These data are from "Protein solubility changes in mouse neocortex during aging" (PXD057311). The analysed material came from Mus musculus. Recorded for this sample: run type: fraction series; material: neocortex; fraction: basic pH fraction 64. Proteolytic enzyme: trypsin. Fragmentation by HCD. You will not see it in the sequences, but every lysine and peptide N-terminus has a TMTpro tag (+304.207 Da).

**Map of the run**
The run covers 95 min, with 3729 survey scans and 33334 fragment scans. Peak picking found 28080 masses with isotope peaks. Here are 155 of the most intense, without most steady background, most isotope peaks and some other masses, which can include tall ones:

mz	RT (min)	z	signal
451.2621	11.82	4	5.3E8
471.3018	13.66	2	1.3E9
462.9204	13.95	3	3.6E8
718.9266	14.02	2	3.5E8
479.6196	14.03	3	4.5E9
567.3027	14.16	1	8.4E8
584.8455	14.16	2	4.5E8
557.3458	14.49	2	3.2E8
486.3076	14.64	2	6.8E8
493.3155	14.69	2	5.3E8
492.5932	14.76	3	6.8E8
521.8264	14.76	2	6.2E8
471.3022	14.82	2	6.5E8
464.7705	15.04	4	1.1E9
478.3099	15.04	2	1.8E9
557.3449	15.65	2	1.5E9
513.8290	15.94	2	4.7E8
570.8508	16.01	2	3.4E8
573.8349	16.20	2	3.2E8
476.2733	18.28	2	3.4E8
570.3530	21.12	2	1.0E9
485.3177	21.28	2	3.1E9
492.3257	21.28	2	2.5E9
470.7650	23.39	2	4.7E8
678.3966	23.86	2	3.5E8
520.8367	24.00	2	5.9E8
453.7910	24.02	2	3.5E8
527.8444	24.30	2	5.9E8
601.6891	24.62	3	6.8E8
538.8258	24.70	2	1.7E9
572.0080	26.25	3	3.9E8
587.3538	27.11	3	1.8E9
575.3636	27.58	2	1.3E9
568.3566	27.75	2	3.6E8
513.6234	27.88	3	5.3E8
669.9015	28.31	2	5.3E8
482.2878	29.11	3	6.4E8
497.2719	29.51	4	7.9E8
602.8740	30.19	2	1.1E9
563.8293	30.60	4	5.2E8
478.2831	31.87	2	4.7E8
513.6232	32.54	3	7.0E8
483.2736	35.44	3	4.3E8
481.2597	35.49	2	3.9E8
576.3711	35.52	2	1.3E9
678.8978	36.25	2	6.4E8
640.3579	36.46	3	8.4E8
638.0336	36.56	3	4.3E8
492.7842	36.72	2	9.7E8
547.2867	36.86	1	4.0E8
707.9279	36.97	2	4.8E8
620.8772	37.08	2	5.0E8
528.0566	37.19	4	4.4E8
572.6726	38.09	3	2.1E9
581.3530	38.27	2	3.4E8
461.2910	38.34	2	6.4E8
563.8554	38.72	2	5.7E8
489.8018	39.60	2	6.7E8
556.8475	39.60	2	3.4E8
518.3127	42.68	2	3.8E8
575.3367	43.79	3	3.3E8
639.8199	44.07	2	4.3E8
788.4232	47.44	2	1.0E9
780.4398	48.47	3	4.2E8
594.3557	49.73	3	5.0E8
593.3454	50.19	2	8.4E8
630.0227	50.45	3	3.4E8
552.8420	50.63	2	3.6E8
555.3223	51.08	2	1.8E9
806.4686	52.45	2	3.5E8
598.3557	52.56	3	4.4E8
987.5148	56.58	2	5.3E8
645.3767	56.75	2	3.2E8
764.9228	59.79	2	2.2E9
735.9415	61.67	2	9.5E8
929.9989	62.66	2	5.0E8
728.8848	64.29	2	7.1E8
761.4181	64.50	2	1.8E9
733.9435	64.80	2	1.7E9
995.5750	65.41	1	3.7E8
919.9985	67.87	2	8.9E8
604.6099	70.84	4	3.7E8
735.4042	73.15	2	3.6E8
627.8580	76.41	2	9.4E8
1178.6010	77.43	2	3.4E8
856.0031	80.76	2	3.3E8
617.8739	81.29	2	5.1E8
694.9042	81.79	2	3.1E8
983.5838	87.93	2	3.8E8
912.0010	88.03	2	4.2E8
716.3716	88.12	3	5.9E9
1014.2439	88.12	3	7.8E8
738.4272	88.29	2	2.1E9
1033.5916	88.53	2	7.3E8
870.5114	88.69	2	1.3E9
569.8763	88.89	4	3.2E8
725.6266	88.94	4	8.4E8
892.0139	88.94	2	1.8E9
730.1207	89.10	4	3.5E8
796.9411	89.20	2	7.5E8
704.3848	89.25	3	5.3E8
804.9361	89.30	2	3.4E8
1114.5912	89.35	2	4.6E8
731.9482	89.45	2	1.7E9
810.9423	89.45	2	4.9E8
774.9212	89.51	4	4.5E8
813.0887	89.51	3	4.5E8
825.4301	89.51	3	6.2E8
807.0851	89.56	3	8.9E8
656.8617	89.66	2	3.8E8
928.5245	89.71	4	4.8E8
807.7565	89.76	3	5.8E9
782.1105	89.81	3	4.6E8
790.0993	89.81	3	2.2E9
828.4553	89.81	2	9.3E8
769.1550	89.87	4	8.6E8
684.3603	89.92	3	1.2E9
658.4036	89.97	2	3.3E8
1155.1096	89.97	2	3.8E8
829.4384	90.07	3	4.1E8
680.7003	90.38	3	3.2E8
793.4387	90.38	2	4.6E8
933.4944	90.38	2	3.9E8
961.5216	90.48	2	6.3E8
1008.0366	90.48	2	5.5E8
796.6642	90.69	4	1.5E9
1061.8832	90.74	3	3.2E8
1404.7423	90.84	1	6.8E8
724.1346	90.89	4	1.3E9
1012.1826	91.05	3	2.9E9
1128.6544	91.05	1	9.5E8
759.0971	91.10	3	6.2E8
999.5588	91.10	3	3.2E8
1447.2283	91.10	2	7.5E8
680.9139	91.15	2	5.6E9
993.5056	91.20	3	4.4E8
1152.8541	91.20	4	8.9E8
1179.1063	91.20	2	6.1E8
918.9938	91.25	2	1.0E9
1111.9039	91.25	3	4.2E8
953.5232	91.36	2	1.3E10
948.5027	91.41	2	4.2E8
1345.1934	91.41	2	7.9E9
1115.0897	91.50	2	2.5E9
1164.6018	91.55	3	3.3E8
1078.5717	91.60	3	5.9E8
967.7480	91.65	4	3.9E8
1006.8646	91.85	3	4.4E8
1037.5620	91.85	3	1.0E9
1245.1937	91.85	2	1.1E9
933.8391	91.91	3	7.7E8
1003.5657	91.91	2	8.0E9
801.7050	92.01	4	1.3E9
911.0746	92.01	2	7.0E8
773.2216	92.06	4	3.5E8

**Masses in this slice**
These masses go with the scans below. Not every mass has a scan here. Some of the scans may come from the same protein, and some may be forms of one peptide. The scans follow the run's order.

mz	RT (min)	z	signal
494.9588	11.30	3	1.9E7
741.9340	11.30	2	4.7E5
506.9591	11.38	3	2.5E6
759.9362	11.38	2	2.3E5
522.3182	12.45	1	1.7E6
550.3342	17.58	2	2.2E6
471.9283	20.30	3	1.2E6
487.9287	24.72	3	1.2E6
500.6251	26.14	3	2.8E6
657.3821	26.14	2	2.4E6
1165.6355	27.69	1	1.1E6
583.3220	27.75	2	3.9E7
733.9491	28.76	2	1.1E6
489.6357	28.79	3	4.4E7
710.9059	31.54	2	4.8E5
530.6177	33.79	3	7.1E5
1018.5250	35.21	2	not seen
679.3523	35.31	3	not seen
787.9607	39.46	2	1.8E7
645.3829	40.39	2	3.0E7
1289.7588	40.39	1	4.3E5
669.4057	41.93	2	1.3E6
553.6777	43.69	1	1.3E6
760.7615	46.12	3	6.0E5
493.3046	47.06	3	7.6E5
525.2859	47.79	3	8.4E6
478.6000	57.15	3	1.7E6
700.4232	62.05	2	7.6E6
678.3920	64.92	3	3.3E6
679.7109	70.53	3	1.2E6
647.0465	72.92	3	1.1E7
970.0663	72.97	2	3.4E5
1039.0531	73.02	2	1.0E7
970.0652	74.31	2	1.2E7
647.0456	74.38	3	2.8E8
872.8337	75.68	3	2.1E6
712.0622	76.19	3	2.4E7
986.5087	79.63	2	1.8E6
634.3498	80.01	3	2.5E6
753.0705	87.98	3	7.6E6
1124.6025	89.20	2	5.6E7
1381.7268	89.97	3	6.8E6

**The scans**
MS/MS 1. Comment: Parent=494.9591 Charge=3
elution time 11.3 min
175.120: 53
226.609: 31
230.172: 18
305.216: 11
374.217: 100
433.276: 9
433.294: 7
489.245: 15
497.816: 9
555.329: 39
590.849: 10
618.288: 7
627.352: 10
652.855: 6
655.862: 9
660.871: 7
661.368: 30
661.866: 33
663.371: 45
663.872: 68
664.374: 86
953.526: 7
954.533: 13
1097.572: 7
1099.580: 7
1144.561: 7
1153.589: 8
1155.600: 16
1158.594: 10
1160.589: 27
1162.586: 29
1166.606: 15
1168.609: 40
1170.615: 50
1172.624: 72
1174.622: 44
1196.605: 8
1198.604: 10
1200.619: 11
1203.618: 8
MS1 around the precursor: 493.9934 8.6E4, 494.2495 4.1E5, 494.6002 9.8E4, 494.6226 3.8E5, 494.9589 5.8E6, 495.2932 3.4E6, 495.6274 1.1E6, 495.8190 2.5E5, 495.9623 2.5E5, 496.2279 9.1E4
Assignment: QKEDAQR
How sure: 99%
Identified fragments: 374.217 -> y3 | 175.120 -> y1 | 555.329 -> b4²⁺ | 489.245 -> y4 | 305.216 -> tag ion | 590.849 -> b5²⁺ | 497.816 -> b3²⁺ | 433.276 -> b1 | 433.294 -> b2²⁺ | 618.288 -> y5

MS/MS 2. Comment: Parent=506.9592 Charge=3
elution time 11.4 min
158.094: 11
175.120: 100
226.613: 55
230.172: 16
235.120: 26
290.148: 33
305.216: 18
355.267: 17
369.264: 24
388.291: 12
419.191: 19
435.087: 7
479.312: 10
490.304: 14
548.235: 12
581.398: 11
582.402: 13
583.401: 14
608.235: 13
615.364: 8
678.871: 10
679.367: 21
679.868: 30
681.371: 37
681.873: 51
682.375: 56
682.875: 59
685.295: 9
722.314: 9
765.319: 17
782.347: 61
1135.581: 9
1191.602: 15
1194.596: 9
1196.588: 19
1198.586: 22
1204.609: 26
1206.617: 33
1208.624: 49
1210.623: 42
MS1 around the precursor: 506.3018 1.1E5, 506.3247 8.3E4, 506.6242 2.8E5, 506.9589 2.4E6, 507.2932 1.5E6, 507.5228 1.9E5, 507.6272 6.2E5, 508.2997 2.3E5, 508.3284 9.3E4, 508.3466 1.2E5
Assignment: KPHEEDR
How sure: 99%
Identified fragments: 175.120 -> y1 | 782.347 -> y6 | 290.148 -> y2 | 369.264 -> b1²⁺ | 419.191 -> y3 | 305.216 -> tag ion | 765.319 -> y6-NH3 | 608.235 -> PHEED internal | 548.235 -> y4 | 158.094 -> y1-NH3 | 685.295 -> y5 | 615.364 -> b5²⁺

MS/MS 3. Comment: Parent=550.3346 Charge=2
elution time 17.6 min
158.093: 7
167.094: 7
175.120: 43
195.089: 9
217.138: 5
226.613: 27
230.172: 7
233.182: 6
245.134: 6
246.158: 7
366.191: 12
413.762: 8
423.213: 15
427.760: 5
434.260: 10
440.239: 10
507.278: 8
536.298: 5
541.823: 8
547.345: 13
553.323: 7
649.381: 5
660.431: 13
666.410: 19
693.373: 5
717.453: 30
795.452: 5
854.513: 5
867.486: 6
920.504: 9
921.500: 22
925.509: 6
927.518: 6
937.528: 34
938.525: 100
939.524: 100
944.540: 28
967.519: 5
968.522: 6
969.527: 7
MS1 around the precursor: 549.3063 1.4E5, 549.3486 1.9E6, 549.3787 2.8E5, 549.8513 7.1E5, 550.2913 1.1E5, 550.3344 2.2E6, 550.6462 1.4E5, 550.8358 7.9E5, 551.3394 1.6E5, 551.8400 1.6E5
Assignment: ELIGHAR
How sure: 99%
Identified fragments: 175.120 -> y1 | 717.453 -> b4 | 666.410 -> y6 | 423.213 -> y4-NH3 | 547.345 -> b2 | 660.431 -> b3 | 366.191 -> y3-NH3 | 440.239 -> y4 | 434.260 -> b1 | 541.823 -> parent-NH3²⁺ | 158.093 -> y1-NH3 | 553.323 -> y5 | 246.158 -> y2 | 649.381 -> y6-NH3 | 536.298 -> y5-NH3 | 854.513 -> b5 | 427.760 -> b5²⁺

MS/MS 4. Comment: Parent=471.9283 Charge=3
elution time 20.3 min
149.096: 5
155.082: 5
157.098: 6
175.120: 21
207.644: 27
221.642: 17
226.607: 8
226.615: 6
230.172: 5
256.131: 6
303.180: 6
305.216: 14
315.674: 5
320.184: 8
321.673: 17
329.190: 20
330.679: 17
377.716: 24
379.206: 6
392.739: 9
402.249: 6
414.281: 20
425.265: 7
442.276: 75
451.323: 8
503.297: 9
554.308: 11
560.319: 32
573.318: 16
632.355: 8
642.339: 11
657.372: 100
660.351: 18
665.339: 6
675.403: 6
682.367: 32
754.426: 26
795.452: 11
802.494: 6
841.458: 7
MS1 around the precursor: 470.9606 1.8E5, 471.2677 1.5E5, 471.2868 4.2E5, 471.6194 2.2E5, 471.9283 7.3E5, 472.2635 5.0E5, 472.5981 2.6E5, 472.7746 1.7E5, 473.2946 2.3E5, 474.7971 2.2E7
Assignment: HMSPPGTVAGR
How sure: 99%
Identified fragments: 657.372 -> y7 | 442.276 -> b1 | 560.319 -> y6 | 754.426 -> y8 | 377.716 -> y8²⁺ | 175.120 -> y1 | 329.190 -> y7²⁺ | 414.281 -> a1 | 660.351 -> b3 | 221.642 -> b1²⁺ | 321.673 -> b3-H2O²⁺ | 330.679 -> b3²⁺ | 573.318 -> b2 | 305.216 -> tag ion | 642.339 -> b3-H2O | 503.297 -> y5 | 632.355 -> a3 | 320.184 -> y7-H2O²⁺ | 841.458 -> y9 | 303.180 -> y3 | 402.249 -> y4 | 256.131 -> PGT internal | 379.206 -> b4²⁺ | 155.082 -> PG internal

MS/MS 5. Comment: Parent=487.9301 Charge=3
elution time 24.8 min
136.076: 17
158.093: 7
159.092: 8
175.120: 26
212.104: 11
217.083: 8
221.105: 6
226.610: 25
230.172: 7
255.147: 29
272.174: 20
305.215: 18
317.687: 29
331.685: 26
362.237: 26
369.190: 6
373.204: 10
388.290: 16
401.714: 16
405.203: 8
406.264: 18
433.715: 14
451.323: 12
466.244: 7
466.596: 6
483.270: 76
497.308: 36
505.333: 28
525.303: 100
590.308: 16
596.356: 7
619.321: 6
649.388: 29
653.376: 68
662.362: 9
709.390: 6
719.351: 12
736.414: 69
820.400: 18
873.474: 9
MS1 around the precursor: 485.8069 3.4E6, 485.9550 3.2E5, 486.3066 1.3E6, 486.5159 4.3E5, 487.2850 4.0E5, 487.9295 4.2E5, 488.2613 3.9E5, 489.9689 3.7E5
Assignment: GYHM(+15.99)GLPNPR
How sure: 90%
Identified fragments: 525.303 -> b2 | 483.270 -> y4 | 736.414 -> y7-CH4SO | 653.376 -> y6 | 497.308 -> a2 | 255.147 -> y2-NH3 | 331.685 -> b3²⁺ | 175.120 -> y1 | 362.237 -> b1 | 272.174 -> y2 | 305.215 -> tag ion | 136.076 -> Y immonium | 433.715 -> b5²⁺ | 212.104 -> PN internal | 662.362 -> b3 | 873.474 -> y8-CH4SO | 405.203 -> b4²⁺ | 158.093 -> y1-NH3 | 466.244 -> y4-NH3 | 596.356 -> y5 | 466.596 -> parent-CH4SO³⁺ | 369.190 -> y3-NH3

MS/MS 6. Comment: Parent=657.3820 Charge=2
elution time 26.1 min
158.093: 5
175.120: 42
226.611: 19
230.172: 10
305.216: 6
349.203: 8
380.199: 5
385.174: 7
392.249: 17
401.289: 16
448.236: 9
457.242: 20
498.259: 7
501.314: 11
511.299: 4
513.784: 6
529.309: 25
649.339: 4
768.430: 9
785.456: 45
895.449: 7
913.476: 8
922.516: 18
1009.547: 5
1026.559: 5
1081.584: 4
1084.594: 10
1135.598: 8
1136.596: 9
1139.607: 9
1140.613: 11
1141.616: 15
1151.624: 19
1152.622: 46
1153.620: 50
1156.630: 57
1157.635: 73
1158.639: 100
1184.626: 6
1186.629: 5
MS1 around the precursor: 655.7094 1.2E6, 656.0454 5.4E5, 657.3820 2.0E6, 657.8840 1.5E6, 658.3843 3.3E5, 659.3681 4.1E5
Assignment: SHPASELLR
How sure: 99%
Identified fragments: 785.456 -> y7 | 175.120 -> y1 | 529.309 -> b2 | 457.242 -> b6²⁺ | 922.516 -> y8 | 392.249 -> b1 | 401.289 -> y3 | 501.314 -> a2 | 768.430 -> y7-NH3 | 448.236 -> b6-H2O²⁺ | 349.203 -> b4²⁺ | 913.476 -> b6 | 498.259 -> PASEL internal | 385.174 -> PASE internal | 305.216 -> tag ion | 513.784 -> b7²⁺ | 158.093 -> y1-NH3 | 1026.559 -> b7 | 511.299 -> b2-H2O

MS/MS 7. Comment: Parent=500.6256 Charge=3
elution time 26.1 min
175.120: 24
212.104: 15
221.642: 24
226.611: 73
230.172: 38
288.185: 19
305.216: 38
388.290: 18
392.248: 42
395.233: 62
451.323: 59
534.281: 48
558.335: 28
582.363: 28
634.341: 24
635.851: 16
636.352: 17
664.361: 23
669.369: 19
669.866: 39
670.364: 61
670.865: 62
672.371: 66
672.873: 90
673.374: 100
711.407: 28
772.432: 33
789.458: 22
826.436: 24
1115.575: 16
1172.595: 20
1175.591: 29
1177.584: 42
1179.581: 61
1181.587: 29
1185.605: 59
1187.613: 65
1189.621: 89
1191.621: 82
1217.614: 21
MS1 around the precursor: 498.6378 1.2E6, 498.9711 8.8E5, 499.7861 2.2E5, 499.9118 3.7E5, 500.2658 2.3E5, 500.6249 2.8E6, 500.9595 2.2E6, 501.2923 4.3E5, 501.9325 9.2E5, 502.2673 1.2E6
Assignment: NRVDEMK
How sure: 99%
Identified fragments: 395.233 -> b4²⁺ | 451.323 -> y1 | 305.216 -> tag ion | 772.432 -> b4-NH3 | 558.335 -> b2-NH3 | 711.407 -> y3 | 582.363 -> y2 | 826.436 -> y4 | 789.458 -> b4 | 288.185 -> b2²⁺

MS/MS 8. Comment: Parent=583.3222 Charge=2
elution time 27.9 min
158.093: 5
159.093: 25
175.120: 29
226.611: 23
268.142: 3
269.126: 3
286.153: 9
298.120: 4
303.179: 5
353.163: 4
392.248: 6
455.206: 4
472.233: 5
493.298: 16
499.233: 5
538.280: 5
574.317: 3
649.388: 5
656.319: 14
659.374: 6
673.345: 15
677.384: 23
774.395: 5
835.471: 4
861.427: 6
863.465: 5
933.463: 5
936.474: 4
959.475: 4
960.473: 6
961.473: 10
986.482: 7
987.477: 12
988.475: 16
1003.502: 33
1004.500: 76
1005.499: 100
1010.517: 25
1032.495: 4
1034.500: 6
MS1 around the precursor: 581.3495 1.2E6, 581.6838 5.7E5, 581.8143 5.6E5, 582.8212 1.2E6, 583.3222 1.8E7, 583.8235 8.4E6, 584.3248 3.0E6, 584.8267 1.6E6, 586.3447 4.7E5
Assignment: STPSWQR
How sure: 99%
Identified fragments: 175.120 -> y1 | 159.093 -> W immonium | 677.384 -> b4 | 493.298 -> b2 | 673.345 -> y5 | 656.319 -> y5-NH3 | 286.153 -> y2-NH3 | 659.374 -> b4-H2O | 392.248 -> b1 | 303.179 -> y2 | 649.388 -> a4 | 158.093 -> y1-NH3 | 774.395 -> y6 | 499.233 -> PSWQ internal | 863.465 -> b5 | 472.233 -> y3-NH3 | 835.471 -> a5 | 574.317 -> parent-H2O²⁺

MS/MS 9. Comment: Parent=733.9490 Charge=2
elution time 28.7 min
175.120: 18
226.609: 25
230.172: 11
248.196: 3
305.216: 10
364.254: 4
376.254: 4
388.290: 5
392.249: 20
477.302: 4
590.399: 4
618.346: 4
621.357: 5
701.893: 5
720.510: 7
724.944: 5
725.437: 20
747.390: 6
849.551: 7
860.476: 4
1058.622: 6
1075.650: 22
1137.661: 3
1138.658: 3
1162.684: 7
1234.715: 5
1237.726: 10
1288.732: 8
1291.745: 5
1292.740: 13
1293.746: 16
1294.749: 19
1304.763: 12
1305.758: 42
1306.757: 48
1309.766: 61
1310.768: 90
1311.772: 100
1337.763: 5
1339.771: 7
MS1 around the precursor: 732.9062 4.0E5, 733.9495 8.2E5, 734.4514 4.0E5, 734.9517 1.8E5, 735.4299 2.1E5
Assignment: SPEEIKR
How sure: 99%
Identified fragments: 1075.650 -> y6 | 392.249 -> b1 | 725.437 -> parent-NH3²⁺ | 175.120 -> y1 | 305.216 -> tag ion | 849.551 -> y4 | 720.510 -> y3 | 1058.622 -> y6-NH3 | 747.390 -> b4 | 724.944 -> parent-H2O²⁺ | 364.254 -> a1 | 618.346 -> b3 | 860.476 -> b5 | 590.399 -> y2-NH3

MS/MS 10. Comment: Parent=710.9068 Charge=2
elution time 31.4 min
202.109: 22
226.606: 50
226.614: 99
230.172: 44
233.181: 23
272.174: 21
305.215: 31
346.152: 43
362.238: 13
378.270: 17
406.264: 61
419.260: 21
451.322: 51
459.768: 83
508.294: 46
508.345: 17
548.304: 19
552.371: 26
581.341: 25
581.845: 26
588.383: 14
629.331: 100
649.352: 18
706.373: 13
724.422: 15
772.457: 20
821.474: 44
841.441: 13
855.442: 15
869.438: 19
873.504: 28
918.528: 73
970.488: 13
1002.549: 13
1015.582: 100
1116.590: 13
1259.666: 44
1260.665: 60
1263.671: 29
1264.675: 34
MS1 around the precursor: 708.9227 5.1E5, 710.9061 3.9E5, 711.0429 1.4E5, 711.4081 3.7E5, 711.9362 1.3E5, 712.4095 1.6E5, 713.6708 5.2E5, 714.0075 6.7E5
Assignment: NETGYTK
How sure: 99%
Identified fragments: 451.322 -> y1 | 305.215 -> tag ion | 873.504 -> y5 | 552.371 -> y2 | 419.260 -> b1 | 772.457 -> y4 | 869.438 -> b5 | 548.304 -> b2 | 649.352 -> b3 | 1002.549 -> y6 | 706.373 -> b4 | 841.441 -> a5 | 970.488 -> b6

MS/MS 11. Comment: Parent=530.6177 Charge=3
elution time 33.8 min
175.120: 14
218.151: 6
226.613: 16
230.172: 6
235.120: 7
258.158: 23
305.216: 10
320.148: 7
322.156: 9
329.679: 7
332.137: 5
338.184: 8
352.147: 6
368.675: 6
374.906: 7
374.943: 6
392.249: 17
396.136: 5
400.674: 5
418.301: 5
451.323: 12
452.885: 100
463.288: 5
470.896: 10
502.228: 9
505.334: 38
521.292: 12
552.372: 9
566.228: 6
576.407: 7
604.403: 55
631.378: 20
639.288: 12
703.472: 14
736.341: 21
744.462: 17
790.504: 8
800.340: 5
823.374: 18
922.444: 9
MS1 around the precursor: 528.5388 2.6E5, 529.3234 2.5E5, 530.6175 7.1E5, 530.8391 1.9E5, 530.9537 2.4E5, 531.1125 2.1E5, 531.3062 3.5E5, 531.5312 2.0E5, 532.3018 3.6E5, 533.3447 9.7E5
Assignment: SLVVSPHEDM(+15.99)R
How sure: 99%
Identified fragments: 604.403 -> b3 | 505.334 -> b2 | 258.158 -> y2-CH4SO | 736.341 -> y6-CH4SO | 823.374 -> y7-CH4SO | 392.249 -> b1 | 175.120 -> y1 | 703.472 -> b4 | 639.288 -> y5-CH4SO | 305.216 -> tag ion | 922.444 -> y8-CH4SO | 502.228 -> y4-CH4SO | 322.156 -> y2 | 790.504 -> b5 | 576.407 -> a3 | 320.148 -> y5-CH4SO²⁺ | 352.147 -> y5²⁺ | 566.228 -> y4 | 368.675 -> y6-CH4SO²⁺ | 400.674 -> y6²⁺ | 800.340 -> y6

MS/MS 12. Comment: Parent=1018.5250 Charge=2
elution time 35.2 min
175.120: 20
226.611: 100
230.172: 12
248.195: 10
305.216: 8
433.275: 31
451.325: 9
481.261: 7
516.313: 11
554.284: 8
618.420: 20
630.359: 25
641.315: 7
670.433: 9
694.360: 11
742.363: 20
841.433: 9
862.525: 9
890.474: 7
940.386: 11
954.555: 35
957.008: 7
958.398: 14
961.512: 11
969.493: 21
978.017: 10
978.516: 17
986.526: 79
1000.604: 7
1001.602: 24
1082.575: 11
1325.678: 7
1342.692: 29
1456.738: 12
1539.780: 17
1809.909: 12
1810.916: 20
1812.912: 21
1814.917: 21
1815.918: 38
Assignment: QM(+15.99)NPYIQVTSHQNR
How sure: 99%
Identified fragments: 986.526 -> parent-CH4SO²⁺ | 433.275 -> b1 | 1342.692 -> y11 | 630.359 -> b3-CH4SO | 969.493 -> y8 | 175.120 -> y1 | 742.363 -> y6 | 1539.780 -> y13-CH4SO | 1456.738 -> y12 | 516.313 -> b2-CH4SO | 694.360 -> b3 | 1082.575 -> y9 | 841.433 -> y7 | 554.284 -> y4 | 305.216 -> tag ion | 1325.678 -> y11-NH3 | 890.474 -> b5-CH4SO | 641.315 -> y5

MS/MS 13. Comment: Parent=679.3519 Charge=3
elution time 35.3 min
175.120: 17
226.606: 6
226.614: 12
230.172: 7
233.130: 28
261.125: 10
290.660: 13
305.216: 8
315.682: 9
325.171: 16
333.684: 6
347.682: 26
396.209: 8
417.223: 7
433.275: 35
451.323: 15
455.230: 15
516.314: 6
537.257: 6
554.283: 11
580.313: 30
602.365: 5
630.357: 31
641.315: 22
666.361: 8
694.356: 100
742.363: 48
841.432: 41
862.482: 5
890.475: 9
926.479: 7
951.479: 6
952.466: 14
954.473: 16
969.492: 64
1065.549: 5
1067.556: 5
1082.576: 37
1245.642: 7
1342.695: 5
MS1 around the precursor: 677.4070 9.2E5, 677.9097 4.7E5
The same neutral mass as scan 12, in a different charge state and at about the same time. Recurring here: that scan's y1, y4, y5, y6, y7, y8, y9 and y11.
Assignment: QM(+15.99)NPYIQVTSHQNR
How sure: 99%
Identified fragments: 694.356 -> b3 | 969.492 -> y8 | 742.363 -> y6 | 841.432 -> y7 | 1082.576 -> y9 | 433.275 -> b1 | 630.357 -> b3-CH4SO | 580.313 -> b2 | 233.130 -> PY-CO internal | 641.315 -> y5 | 175.120 -> y1 | 954.473 -> b5 | 952.466 -> y8-NH3 | 554.283 -> y4 | 261.125 -> PY internal | 890.475 -> b5-CH4SO | 305.216 -> tag ion | 666.361 -> a3 | 417.223 -> y3 | 926.479 -> a5 | 1245.642 -> y10 | 951.479 -> y8-H2O | 516.314 -> b2-CH4SO | 537.257 -> y4-NH3 | 1065.549 -> y9-NH3 | 1067.556 -> b6 | 1342.695 -> y11

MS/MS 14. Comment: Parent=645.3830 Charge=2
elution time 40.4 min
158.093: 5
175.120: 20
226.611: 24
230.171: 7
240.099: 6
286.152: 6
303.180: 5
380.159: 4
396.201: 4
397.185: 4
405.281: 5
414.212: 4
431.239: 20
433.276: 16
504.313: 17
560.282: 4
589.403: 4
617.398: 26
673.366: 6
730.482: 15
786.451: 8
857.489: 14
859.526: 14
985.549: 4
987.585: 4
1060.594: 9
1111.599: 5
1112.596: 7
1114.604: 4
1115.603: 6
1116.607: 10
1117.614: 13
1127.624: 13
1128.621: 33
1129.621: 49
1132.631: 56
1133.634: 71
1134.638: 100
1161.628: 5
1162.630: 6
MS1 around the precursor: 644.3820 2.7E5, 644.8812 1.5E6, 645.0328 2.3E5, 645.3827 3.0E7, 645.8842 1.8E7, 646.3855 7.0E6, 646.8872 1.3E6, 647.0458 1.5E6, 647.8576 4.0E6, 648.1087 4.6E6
Assignment: QALLEQQR
How sure: 99%
Identified fragments: 617.398 -> b3 | 431.239 -> y3 | 175.120 -> y1 | 504.313 -> b2 | 433.276 -> b1 | 730.482 -> b4 | 857.489 -> y7 | 859.526 -> b5 | 786.451 -> y6 | 286.152 -> y2-NH3 | 673.366 -> y5 | 405.281 -> a1 | 303.180 -> y2 | 158.093 -> y1-NH3 | 560.282 -> y4 | 414.212 -> y3-NH3 | 589.403 -> a3 | 987.585 -> b6

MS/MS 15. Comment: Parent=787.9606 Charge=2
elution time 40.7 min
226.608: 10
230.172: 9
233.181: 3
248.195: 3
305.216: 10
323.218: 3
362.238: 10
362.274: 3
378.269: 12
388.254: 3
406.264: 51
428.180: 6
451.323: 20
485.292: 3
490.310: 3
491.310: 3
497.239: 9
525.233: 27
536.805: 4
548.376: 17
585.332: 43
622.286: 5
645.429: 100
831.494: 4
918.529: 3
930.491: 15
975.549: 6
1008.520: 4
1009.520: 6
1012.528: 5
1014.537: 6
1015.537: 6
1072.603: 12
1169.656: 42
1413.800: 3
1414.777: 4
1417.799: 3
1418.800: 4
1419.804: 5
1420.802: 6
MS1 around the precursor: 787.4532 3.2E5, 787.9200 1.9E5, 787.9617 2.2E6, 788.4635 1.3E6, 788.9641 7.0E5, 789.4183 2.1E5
Assignment: TPPGSGEPPK
How sure: 99%
Identified fragments: 645.429 -> y3 | 406.264 -> b1 | 585.332 -> y9²⁺ | 1169.656 -> y9 | 525.233 -> PPGSGE internal | 451.323 -> y1 | 548.376 -> y2 | 930.491 -> b7 | 1072.603 -> y8 | 378.269 -> a1 | 305.216 -> tag ion | 428.180 -> PGSGE internal | 975.549 -> y7 | 831.494 -> y5 | 536.805 -> y8²⁺ | 918.529 -> y6

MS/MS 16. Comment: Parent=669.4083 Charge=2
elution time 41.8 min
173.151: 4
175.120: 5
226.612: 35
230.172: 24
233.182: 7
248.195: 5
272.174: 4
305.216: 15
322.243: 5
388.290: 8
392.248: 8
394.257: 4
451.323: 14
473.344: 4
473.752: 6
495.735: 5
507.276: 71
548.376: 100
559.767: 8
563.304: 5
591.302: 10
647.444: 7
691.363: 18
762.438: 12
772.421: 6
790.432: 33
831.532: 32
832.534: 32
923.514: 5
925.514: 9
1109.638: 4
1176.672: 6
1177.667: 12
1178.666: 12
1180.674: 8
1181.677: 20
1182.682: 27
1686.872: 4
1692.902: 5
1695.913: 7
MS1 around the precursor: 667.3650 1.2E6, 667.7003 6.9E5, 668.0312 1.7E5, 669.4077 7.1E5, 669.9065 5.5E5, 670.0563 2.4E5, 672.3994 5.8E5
Assignment: SDPSVPK
How sure: 90%
Identified fragments: 548.376 -> y2 | 507.276 -> b2 | 790.432 -> b5 | 832.534 -> y5 M+1 | 831.532 -> y5 | 691.363 -> b4 | 305.216 -> tag ion | 451.323 -> y1 | 762.438 -> a5 | 392.248 -> b1 | 647.444 -> y3 | 772.421 -> b5-H2O

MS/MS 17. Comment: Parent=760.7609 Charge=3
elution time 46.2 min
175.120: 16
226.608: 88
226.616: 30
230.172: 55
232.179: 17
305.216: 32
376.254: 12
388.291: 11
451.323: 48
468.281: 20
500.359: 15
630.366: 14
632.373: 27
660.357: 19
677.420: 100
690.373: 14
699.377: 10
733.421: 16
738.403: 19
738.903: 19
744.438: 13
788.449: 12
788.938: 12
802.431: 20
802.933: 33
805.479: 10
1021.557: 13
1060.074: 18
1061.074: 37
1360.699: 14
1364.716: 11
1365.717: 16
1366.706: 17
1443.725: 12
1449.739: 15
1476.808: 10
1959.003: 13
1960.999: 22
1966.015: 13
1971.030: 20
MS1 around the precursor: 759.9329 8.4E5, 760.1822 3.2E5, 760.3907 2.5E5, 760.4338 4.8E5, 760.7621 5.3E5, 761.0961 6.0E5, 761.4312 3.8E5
Assignment: YTEKESEQPEK
How sure: 99%
Identified fragments: 677.420 -> y3 | 451.323 -> y1 | 802.933 -> b8²⁺ M+1 | 305.216 -> tag ion | 468.281 -> b1 | 802.431 -> b8²⁺ | 738.903 -> b7²⁺ M+1 | 738.403 -> b7²⁺ | 630.366 -> b5²⁺ | 1021.557 -> y6 | 788.449 -> y4-NH3 | 805.479 -> y4

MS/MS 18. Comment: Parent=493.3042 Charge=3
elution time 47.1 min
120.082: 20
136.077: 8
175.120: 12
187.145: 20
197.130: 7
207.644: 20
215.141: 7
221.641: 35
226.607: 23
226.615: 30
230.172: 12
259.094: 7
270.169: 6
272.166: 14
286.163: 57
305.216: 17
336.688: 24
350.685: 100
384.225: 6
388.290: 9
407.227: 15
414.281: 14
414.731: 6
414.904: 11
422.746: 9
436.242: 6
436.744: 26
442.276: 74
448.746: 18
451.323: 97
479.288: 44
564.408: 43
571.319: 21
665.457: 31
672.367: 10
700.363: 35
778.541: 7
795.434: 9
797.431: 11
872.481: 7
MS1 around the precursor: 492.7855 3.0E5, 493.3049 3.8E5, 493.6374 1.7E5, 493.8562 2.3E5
Assignment: HEELTIK
How sure: 99%
Identified fragments: 350.685 -> b3²⁺ | 451.323 -> y1 | 442.276 -> b1 | 286.163 -> b2²⁺ | 564.408 -> y2 | 700.363 -> b3 | 221.641 -> b1²⁺ | 665.457 -> y3 | 571.319 -> b2 | 187.145 -> LT-CO internal | 448.746 -> b5-H2O²⁺ | 305.216 -> tag ion | 407.227 -> b4²⁺ | 414.281 -> a1 | 672.367 -> a3 | 795.434 -> b4-H2O | 259.094 -> EE internal | 215.141 -> LT internal | 778.541 -> y4 | 197.130 -> LT-H2O internal

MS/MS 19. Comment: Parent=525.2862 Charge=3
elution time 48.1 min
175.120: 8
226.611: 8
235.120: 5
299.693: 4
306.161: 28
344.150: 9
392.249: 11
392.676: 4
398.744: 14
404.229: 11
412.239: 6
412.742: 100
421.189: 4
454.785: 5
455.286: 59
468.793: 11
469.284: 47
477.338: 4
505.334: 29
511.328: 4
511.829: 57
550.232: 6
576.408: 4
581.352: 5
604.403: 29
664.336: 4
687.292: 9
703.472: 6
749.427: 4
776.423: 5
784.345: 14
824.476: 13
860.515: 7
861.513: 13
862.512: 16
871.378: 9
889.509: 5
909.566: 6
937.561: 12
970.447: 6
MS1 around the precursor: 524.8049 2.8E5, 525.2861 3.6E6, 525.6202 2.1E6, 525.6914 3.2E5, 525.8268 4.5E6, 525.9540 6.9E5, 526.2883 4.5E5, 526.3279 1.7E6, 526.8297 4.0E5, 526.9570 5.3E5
Compared with scan 11, this peptide measures about 15.99 Da lighter. The peaks in common include that scan's b1, b2, b3, b4 and y1. Shifted by that mass, divided by the ion's charge: scan 11's y2 to 306.161, y4 to 550.232, y5²⁺ to 344.150, y6 to 784.345, y6²⁺ to 392.676.
Assignment: SLVVSPHEDMR
How sure: 99%
Identified fragments: 505.334 -> b2 | 604.403 -> b3 | 306.161 -> y2 | 784.345 -> y6 | 392.249 -> b1 | 871.378 -> y7 | 687.292 -> y5 | 344.150 -> y5²⁺ | 175.120 -> y1 | 703.472 -> b4 | 550.232 -> y4 | 970.447 -> y8 | 392.676 -> y6²⁺ | 477.338 -> a2 | 421.189 -> y3 | 576.408 -> a3

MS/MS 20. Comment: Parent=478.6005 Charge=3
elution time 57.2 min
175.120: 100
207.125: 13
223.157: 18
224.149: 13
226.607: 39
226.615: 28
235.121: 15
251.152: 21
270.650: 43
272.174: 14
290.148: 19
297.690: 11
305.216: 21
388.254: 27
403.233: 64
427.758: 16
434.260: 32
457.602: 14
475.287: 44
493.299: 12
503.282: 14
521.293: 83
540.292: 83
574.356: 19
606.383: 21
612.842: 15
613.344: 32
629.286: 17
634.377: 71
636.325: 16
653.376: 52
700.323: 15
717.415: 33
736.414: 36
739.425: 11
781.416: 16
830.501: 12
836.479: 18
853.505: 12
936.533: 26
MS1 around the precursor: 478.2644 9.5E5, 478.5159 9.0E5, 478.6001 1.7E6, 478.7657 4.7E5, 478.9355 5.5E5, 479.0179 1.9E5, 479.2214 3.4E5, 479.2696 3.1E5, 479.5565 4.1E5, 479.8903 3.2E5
Assignment: ESLM(+15.99)LHLDR
How sure: 99%
Identified fragments: 175.120 -> y1 | 521.293 -> b2 | 540.292 -> y4 | 634.377 -> b3 | 403.233 -> y3 | 653.376 -> y5 | 270.650 -> y4²⁺ | 736.414 -> y6-CH4SO | 717.415 -> b4-CH4SO | 434.260 -> b1 | 936.533 -> y8-CH4SO | 305.216 -> tag ion | 606.383 -> a3 | 251.152 -> LH internal | 290.148 -> y2 | 223.157 -> LH-CO internal | 781.416 -> b4 | 503.282 -> b2-H2O | 493.299 -> a2 | 830.501 -> b5-CH4SO

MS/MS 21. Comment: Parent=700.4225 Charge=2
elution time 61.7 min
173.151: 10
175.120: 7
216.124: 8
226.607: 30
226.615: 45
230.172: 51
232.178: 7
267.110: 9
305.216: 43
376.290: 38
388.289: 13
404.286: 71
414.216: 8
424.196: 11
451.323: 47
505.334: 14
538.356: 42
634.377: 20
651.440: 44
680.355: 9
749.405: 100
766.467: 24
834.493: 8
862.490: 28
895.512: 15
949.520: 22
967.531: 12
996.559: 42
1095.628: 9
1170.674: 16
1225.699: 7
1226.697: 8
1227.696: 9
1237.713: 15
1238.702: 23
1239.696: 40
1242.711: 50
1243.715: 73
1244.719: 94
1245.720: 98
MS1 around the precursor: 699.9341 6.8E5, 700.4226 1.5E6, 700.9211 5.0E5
Assignment: VTEDLSK
How sure: 99%
Identified fragments: 749.405 -> b4 | 404.286 -> b1 | 451.323 -> y1 | 651.440 -> y3 | 305.216 -> tag ion | 996.559 -> y6 | 538.356 -> y2 | 376.290 -> a1 | 862.490 -> b5 | 766.467 -> y4 | 949.520 -> b6 | 634.377 -> b3 | 895.512 -> y5 | 505.334 -> b2 | 834.493 -> a5

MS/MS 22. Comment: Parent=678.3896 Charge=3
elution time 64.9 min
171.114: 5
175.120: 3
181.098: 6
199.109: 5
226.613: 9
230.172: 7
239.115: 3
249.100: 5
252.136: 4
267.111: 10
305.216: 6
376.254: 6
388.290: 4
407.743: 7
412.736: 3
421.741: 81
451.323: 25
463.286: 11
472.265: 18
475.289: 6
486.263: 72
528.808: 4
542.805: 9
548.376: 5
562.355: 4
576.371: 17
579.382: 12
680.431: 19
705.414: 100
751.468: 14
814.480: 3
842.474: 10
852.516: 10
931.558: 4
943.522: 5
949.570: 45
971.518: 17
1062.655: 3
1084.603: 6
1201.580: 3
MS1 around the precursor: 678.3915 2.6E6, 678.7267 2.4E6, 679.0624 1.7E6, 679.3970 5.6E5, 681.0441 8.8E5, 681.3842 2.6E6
Assignment: ASIEHEIPTATQK
How sure: 90%
Identified fragments: 705.414 -> b4 | 421.741 -> b5²⁺ | 486.263 -> b6²⁺ | 949.570 -> y6 | 451.323 -> y1 | 680.431 -> y3 | 971.518 -> b6 | 576.371 -> b3 | 751.468 -> y4 | 579.382 -> y2 | 463.286 -> b2 | 842.474 -> b5 | 267.111 -> EH internal | 852.516 -> y5 | 542.805 -> b7²⁺ | 1084.603 -> b7 | 305.216 -> tag ion | 475.289 -> y6²⁺ | 376.254 -> b1 | 181.098 -> PT-H2O internal | 548.376 -> a3 | 171.114 -> PT-CO internal | 943.522 -> a6 | 199.109 -> PT internal | 249.100 -> EH-H2O internal | 931.558 -> y6-H2O | 562.355 -> y2-NH3 | 814.480 -> a5 | 1062.655 -> y7 | 412.736 -> b5-H2O²⁺ | 239.115 -> EH-CO internal

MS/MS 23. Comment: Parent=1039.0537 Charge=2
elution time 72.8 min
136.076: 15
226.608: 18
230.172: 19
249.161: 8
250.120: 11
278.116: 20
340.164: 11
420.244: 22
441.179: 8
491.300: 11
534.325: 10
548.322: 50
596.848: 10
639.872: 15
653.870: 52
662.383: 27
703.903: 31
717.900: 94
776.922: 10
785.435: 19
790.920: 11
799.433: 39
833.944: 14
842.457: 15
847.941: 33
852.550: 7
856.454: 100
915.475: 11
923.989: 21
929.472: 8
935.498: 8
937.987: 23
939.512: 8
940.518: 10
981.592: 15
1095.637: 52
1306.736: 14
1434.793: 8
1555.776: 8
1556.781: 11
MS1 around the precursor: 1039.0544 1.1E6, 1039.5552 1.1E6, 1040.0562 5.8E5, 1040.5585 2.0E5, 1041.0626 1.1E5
Assignment: DKENPNQYNYIA
How sure: 99%
Identified fragments: 856.454 -> b9²⁺ | 717.900 -> b7²⁺ | 1095.637 -> b4 | 653.870 -> b6²⁺ | 799.433 -> b8²⁺ | 847.941 -> b9-NH3²⁺ | 937.987 -> b10²⁺ | 420.244 -> b1 | 278.116 -> YN internal | 136.076 -> Y immonium | 981.592 -> b3 | 1306.736 -> b6 | 250.120 -> YN-CO internal | 340.164 -> PNQ internal | 790.920 -> b8-NH3²⁺ | 1434.793 -> b7 | 929.472 -> b10-NH3²⁺ | 441.179 -> YNY internal | 852.550 -> b2

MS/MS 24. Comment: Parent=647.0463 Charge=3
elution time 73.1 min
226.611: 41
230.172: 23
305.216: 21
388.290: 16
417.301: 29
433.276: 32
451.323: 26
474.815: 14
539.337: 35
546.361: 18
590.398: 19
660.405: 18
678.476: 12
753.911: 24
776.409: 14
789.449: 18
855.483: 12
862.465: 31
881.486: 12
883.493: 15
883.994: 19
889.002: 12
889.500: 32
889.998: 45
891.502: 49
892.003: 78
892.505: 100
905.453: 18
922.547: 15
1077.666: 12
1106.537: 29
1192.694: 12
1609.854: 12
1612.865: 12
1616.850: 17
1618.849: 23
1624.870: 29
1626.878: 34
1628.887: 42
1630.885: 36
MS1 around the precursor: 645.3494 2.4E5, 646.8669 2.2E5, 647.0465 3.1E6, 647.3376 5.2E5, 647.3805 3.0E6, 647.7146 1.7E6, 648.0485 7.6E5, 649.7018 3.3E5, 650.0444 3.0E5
Assignment: QNSLDEDLIRK
How sure: 99%
Identified fragments: 539.337 -> y6²⁺ | 433.276 -> b1 | 862.465 -> b5 | 417.301 -> y4²⁺ | 1106.537 -> b7 | 451.323 -> y1 | 305.216 -> tag ion | 590.398 -> y2-NH3 | 474.815 -> y5²⁺ | 1192.694 -> y7 | 1077.666 -> y6

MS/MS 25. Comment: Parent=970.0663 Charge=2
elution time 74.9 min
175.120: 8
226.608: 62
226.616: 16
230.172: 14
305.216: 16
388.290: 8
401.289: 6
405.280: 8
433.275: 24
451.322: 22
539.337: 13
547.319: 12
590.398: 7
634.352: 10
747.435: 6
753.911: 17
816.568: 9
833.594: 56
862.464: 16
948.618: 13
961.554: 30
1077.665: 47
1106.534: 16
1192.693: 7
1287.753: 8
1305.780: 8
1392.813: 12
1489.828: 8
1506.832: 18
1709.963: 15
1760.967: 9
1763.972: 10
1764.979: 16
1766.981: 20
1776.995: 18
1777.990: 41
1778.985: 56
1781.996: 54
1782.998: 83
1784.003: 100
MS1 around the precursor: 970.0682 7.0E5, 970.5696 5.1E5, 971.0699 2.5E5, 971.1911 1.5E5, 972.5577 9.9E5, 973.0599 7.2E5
The same neutral mass as scan 24, at another charge, but 2 min later. Recurring here: scan 24's b1, b5, b7, y1, y6, y6²⁺ and y7.
Assignment: QNSLDEDLIRK
How sure: 99%
Identified fragments: 833.594 -> y4 | 1077.665 -> y6 | 961.554 -> parent-NH3²⁺ | 433.275 -> b1 | 451.322 -> y1 | 1106.534 -> b7 | 305.216 -> tag ion | 862.464 -> b5 | 539.337 -> y6²⁺ | 948.618 -> y5 | 1392.813 -> y9 | 547.319 -> b2 | 634.352 -> b3 | 816.568 -> y4-NH3 | 1489.828 -> y10-NH3 | 405.280 -> a1 | 1305.780 -> y8 | 590.398 -> y2-NH3 | 1192.693 -> y7 | 747.435 -> b4

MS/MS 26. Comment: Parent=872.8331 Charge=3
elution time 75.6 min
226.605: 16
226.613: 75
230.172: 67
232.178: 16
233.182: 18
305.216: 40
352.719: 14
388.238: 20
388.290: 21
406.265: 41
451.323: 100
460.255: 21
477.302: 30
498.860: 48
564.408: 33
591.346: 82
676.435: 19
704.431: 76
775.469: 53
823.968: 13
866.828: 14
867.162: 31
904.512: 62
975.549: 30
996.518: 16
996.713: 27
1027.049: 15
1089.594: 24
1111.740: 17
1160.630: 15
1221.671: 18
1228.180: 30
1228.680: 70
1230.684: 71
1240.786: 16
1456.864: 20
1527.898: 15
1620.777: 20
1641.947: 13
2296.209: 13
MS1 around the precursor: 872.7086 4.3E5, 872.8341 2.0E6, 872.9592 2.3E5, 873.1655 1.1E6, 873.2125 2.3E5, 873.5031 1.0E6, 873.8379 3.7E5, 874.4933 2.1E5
Assignment: TANLAEANASEEDKIK
How sure: 99%
Identified fragments: 451.323 -> y1 | 591.346 -> b3 | 704.431 -> b4 | 904.512 -> b6 | 775.469 -> b5 | 498.860 -> y3²⁺ | 406.265 -> b1 | 305.216 -> tag ion | 564.408 -> y2 | 867.162 -> parent-NH3³⁺ | 975.549 -> b7 | 477.302 -> b2 | 996.713 -> y3 | 1089.594 -> b8 | 1456.864 -> y7 | 1620.777 -> b13 | 676.435 -> a4 | 1111.740 -> y4 | 1240.786 -> y5 | 1160.630 -> b9 | 1527.898 -> y8 | 1027.049 -> b14²⁺ | 866.828 -> parent-H2O³⁺ | 1641.947 -> y9

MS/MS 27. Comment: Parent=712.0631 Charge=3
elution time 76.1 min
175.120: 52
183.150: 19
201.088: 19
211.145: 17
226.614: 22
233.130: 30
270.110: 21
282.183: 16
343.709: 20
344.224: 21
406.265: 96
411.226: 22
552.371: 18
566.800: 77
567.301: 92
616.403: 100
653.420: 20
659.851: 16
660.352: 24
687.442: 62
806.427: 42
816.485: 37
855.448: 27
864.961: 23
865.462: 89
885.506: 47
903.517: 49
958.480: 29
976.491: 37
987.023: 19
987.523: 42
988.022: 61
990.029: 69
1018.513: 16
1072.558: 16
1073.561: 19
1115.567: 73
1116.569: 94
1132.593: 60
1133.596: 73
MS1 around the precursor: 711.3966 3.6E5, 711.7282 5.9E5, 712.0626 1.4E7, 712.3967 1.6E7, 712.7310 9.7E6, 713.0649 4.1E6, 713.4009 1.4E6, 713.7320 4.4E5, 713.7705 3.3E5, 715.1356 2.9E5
Assignment: TPLAESVPYGEAVANRR
How sure: 99%
Identified fragments: 616.403 -> b3 | 406.265 -> b1 | 1116.569 -> y10-NH3 M+1 | 567.301 -> y10²⁺ M+1 | 566.800 -> y10²⁺ | 1115.567 -> y10-NH3 | 1133.596 -> y10 M+1 | 687.442 -> b4 | 1132.593 -> y10 | 175.120 -> y1 | 903.517 -> b6 | 885.506 -> b6-H2O | 816.485 -> b5 | 855.448 -> y8-NH3 | 660.352 -> y12²⁺ M+1 | 864.961 -> y16²⁺ | 411.226 -> PLAE internal | 343.709 -> y6²⁺ | 183.150 -> PL-CO internal | 201.088 -> AE internal | 211.145 -> PL internal | 659.851 -> y12²⁺ | 1018.513 -> y9-NH3 | 282.183 -> PLA internal

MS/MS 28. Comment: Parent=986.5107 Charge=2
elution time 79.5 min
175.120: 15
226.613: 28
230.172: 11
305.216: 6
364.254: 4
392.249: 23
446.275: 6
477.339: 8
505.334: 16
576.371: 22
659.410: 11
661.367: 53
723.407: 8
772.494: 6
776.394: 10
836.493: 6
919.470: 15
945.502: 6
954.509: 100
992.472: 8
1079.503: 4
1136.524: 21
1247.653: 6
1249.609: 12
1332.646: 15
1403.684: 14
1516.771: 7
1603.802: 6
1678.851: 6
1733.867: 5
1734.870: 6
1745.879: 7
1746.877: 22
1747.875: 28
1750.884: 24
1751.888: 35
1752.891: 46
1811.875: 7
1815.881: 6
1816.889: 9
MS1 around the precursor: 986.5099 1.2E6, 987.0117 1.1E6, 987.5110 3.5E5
Assignment: SLAM(+15.99)LGSSEDNTALSR
How sure: 99%
Identified fragments: 954.509 -> parent-CH4SO²⁺ | 661.367 -> y6 | 392.249 -> b1 | 576.371 -> b3 | 1136.524 -> y11 | 505.334 -> b2 | 175.120 -> y1 | 1332.646 -> y13-CH4SO | 1403.684 -> y14-CH4SO | 1249.609 -> y12 | 659.410 -> b4-CH4SO | 776.394 -> y7 | 723.407 -> b4 | 992.472 -> y9 | 477.339 -> a2 | 1516.771 -> y15-CH4SO | 305.216 -> tag ion | 772.494 -> b5-CH4SO | 836.493 -> b5 | 1247.653 -> b10-CH4SO | 446.275 -> y4 | 1079.503 -> y10 | 364.254 -> a1

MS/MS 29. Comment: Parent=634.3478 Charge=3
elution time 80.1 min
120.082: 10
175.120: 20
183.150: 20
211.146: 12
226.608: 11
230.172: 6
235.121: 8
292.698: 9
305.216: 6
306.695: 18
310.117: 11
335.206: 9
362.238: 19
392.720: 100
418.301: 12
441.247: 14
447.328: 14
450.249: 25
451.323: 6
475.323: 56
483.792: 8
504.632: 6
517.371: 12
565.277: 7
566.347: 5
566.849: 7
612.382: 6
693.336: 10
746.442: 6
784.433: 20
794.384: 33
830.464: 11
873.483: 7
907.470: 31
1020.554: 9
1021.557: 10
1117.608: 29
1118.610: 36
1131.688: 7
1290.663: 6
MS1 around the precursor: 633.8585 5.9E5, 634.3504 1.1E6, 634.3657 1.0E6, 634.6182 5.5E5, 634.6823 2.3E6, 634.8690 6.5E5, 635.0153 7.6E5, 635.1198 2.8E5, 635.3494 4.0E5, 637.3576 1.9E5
Assignment: GLHGDPLLTQDFQR
How sure: 99%
Identified fragments: 392.720 -> b5²⁺ | 475.323 -> b2 | 1118.610 -> y9 M+1 | 794.384 -> y6 | 907.470 -> y7 | 1117.608 -> y9 | 450.249 -> y3 | 784.433 -> b5 | 175.120 -> y1 | 183.150 -> PL-CO internal | 362.238 -> b1 | 306.695 -> b3²⁺ | 447.328 -> a2 | 441.247 -> b6²⁺ | 211.146 -> PL internal | 310.117 -> HGD internal | 1021.557 -> y8 M+1 | 120.082 -> F immonium | 693.336 -> y5 | 1020.554 -> y8 | 335.206 -> b4²⁺ | 565.277 -> y4 | 612.382 -> b3 | 305.216 -> tag ion

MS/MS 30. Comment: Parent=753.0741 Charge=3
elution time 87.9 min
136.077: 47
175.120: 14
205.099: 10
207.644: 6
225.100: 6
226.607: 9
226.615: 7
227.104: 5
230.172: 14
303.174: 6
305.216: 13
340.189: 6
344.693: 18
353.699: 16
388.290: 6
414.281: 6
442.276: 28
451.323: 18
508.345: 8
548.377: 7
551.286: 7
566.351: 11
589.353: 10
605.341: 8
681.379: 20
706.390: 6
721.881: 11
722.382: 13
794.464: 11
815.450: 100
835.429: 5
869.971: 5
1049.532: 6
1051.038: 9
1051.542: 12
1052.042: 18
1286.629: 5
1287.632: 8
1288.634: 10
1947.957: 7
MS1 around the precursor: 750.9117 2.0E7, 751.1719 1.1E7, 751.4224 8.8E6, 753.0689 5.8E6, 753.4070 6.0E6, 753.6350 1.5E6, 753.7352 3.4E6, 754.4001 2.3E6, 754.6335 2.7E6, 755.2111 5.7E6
Assignment: MDTNKEDPELMLGR
How sure: 90%
Identified fragments: 815.450 -> y7 | 175.120 -> y1 | 305.216 -> tag ion | 722.382 -> b7²⁺ M+1 | 721.881 -> b7²⁺ | 589.353 -> y5 | 551.286 -> b2 | 340.189 -> PEL internal

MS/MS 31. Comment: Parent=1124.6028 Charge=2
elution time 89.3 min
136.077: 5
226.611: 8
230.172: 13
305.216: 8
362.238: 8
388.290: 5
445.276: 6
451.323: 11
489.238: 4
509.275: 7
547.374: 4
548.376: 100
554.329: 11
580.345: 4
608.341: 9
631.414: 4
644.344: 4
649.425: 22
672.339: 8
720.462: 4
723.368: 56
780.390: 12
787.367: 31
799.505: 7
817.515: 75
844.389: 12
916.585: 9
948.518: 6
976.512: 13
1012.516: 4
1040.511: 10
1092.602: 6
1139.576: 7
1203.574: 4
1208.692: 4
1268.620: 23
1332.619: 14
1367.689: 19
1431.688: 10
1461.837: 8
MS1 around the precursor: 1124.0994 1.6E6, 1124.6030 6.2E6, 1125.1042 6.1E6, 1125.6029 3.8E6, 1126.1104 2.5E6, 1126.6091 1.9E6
Assignment: GM(+15.99)YDGPVYEVPATPK
How sure: 99%
Identified fragments: 548.376 -> y2 | 817.515 -> y5 | 723.368 -> b4-CH4SO | 787.367 -> b4 | 1268.620 -> b9-CH4SO | 649.425 -> y3 | 1367.689 -> b10-CH4SO | 1332.619 -> b9 | 976.512 -> b7-CH4SO | 844.389 -> b5 | 780.390 -> b5-CH4SO | 451.323 -> y1 | 1040.511 -> b7 | 1431.688 -> b10 | 916.585 -> y6 | 608.341 -> b3-CH4SO | 305.216 -> tag ion | 672.339 -> b3 | 362.238 -> b1 | 1461.837 -> y11 | 1139.576 -> b8-CH4SO | 799.505 -> y5-H2O | 509.275 -> b2 | 1092.602 -> parent-CH4SO²⁺ | 445.276 -> b2-CH4SO | 136.077 -> Y immonium | 489.238 -> PVYE internal | 1203.574 -> b8 | 1208.692 -> y8 | 644.344 -> a3 | 631.414 -> y3-H2O | 720.462 -> y4 | 1012.516 -> a7

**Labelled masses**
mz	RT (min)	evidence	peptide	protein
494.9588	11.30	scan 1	QKEDAQR	Itsn1
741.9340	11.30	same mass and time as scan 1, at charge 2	QKEDAQR	Itsn1
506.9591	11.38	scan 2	KPHEEDR	Itsn1
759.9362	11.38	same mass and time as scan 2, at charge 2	KPHEEDR	Itsn1
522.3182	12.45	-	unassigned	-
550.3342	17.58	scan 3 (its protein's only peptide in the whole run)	ELIGHAR	Coro2a (rests on one peptide)
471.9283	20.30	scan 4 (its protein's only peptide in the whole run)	HMSPPGTVAGR	Blnk (rests on one peptide)
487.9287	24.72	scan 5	GYHM(+15.99)GLPNPR	-
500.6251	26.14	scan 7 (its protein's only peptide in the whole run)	NRVDEMK	Dusp12 (rests on one peptide)
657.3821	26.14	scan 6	SHPASELLR	Mapt
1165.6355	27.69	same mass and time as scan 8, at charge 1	STPSWQR	Sipa1l1
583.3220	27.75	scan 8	STPSWQR	Sipa1l1
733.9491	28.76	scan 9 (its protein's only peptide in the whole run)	SPEEIKR	Mpst (rests on one peptide)
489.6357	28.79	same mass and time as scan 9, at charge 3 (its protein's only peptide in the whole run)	SPEEIKR	Mpst (rests on one peptide)
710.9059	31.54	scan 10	NETGYTK	Rbbp6
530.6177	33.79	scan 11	SLVVSPHEDM(+15.99)R	Mtor
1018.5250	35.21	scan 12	QM(+15.99)NPYIQVTSHQNR	Uba1
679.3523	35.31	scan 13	QM(+15.99)NPYIQVTSHQNR	Uba1
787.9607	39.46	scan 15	TPPGSGEPPK	Mapt
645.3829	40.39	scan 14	QALLEQQR	Itsn1
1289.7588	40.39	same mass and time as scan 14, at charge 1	QALLEQQR	Itsn1
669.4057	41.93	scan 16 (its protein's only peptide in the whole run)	SDPSVPK	Alas1 (rests on one peptide)
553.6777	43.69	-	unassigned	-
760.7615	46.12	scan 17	YTEKESEQPEK	Rbbp6
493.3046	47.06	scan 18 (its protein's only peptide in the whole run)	HEELTIK	Nfx1 (rests on one peptide)
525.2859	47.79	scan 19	SLVVSPHEDMR	Mtor
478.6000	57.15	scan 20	ESLM(+15.99)LHLDR	Sipa1l1
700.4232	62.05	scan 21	VTEDLSK	Mtor
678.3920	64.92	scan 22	ASIEHEIPTATQK	Ppp1r21
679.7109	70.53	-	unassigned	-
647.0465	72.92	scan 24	QNSLDEDLIRK	Uba1
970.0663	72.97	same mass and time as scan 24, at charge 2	QNSLDEDLIRK	Uba1
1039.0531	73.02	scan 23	DKENPNQYNYIA	Cul4b
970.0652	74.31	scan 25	QNSLDEDLIRK	Uba1
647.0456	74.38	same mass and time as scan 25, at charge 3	QNSLDEDLIRK	Uba1
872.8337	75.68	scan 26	TANLAEANASEEDKIK	Rbbp6
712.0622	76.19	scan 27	TPLAESVPYGEAVANRR	Ppp1r21
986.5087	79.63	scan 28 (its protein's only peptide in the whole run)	SLAM(+15.99)LGSSEDNTALSR	Snx1 (rests on one peptide)
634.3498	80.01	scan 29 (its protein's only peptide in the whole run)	GLHGDPLLTQDFQR	Dcaf5 (rests on one peptide)
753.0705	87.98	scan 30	MDTNKEDPELMLGR	Mtor
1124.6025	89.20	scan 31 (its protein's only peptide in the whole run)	GM(+15.99)YDGPVYEVPATPK	Crmp1 (rests on one peptide)
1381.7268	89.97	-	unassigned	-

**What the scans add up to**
- Scans 1, 2 and 14: 3 peptides of Intersectin-1 (Itsn1, Q9Z0R4). These scans cover residues 369-376, 644-650 and 673-679 of its 1714 residues.
- Scans 6 and 15: 2 peptides of Microtubule-associated protein tau (Mapt, P10637). These scans cover residues 164-172 and 473-482 of its 733 residues.
- Scans 8 and 20: 2 peptides of Signal-induced proliferation-associated 1-like protein 1 (Sipa1l1, Q8C0T5). These scans cover residues 468-476 and 1200-1206 of its 1782 residues.
- Scans 10, 17 and 26: 3 peptides of E3 ubiquitin-protein ligase RBBP6 (Rbbp6, P97868). These scans cover residues 117-132, 325-331 and 1363-1373 of its 1790 residues.
- Scans 11, 19, 21 and 30: 3 peptides of Serine/threonine-protein kinase mTOR (Mtor, Q9JLN9). These scans cover residues 1467-1480, 1641-1651 and 1869-1875 of its 2549 residues.
- Scans 12, 13, 24 and 25: 2 peptides of Ubiquitin-like modifier-activating enzyme 1 (Uba1, Q02053). These scans cover residues 375-385 and 538-551 of its 1058 residues.
- Scans 22 and 27: 2 peptides of Protein phosphatase 1 regulatory subunit 21 (Ppp1r21, Q3TDD9). These scans cover residues 449-461 and 533-549 of its 780 residues.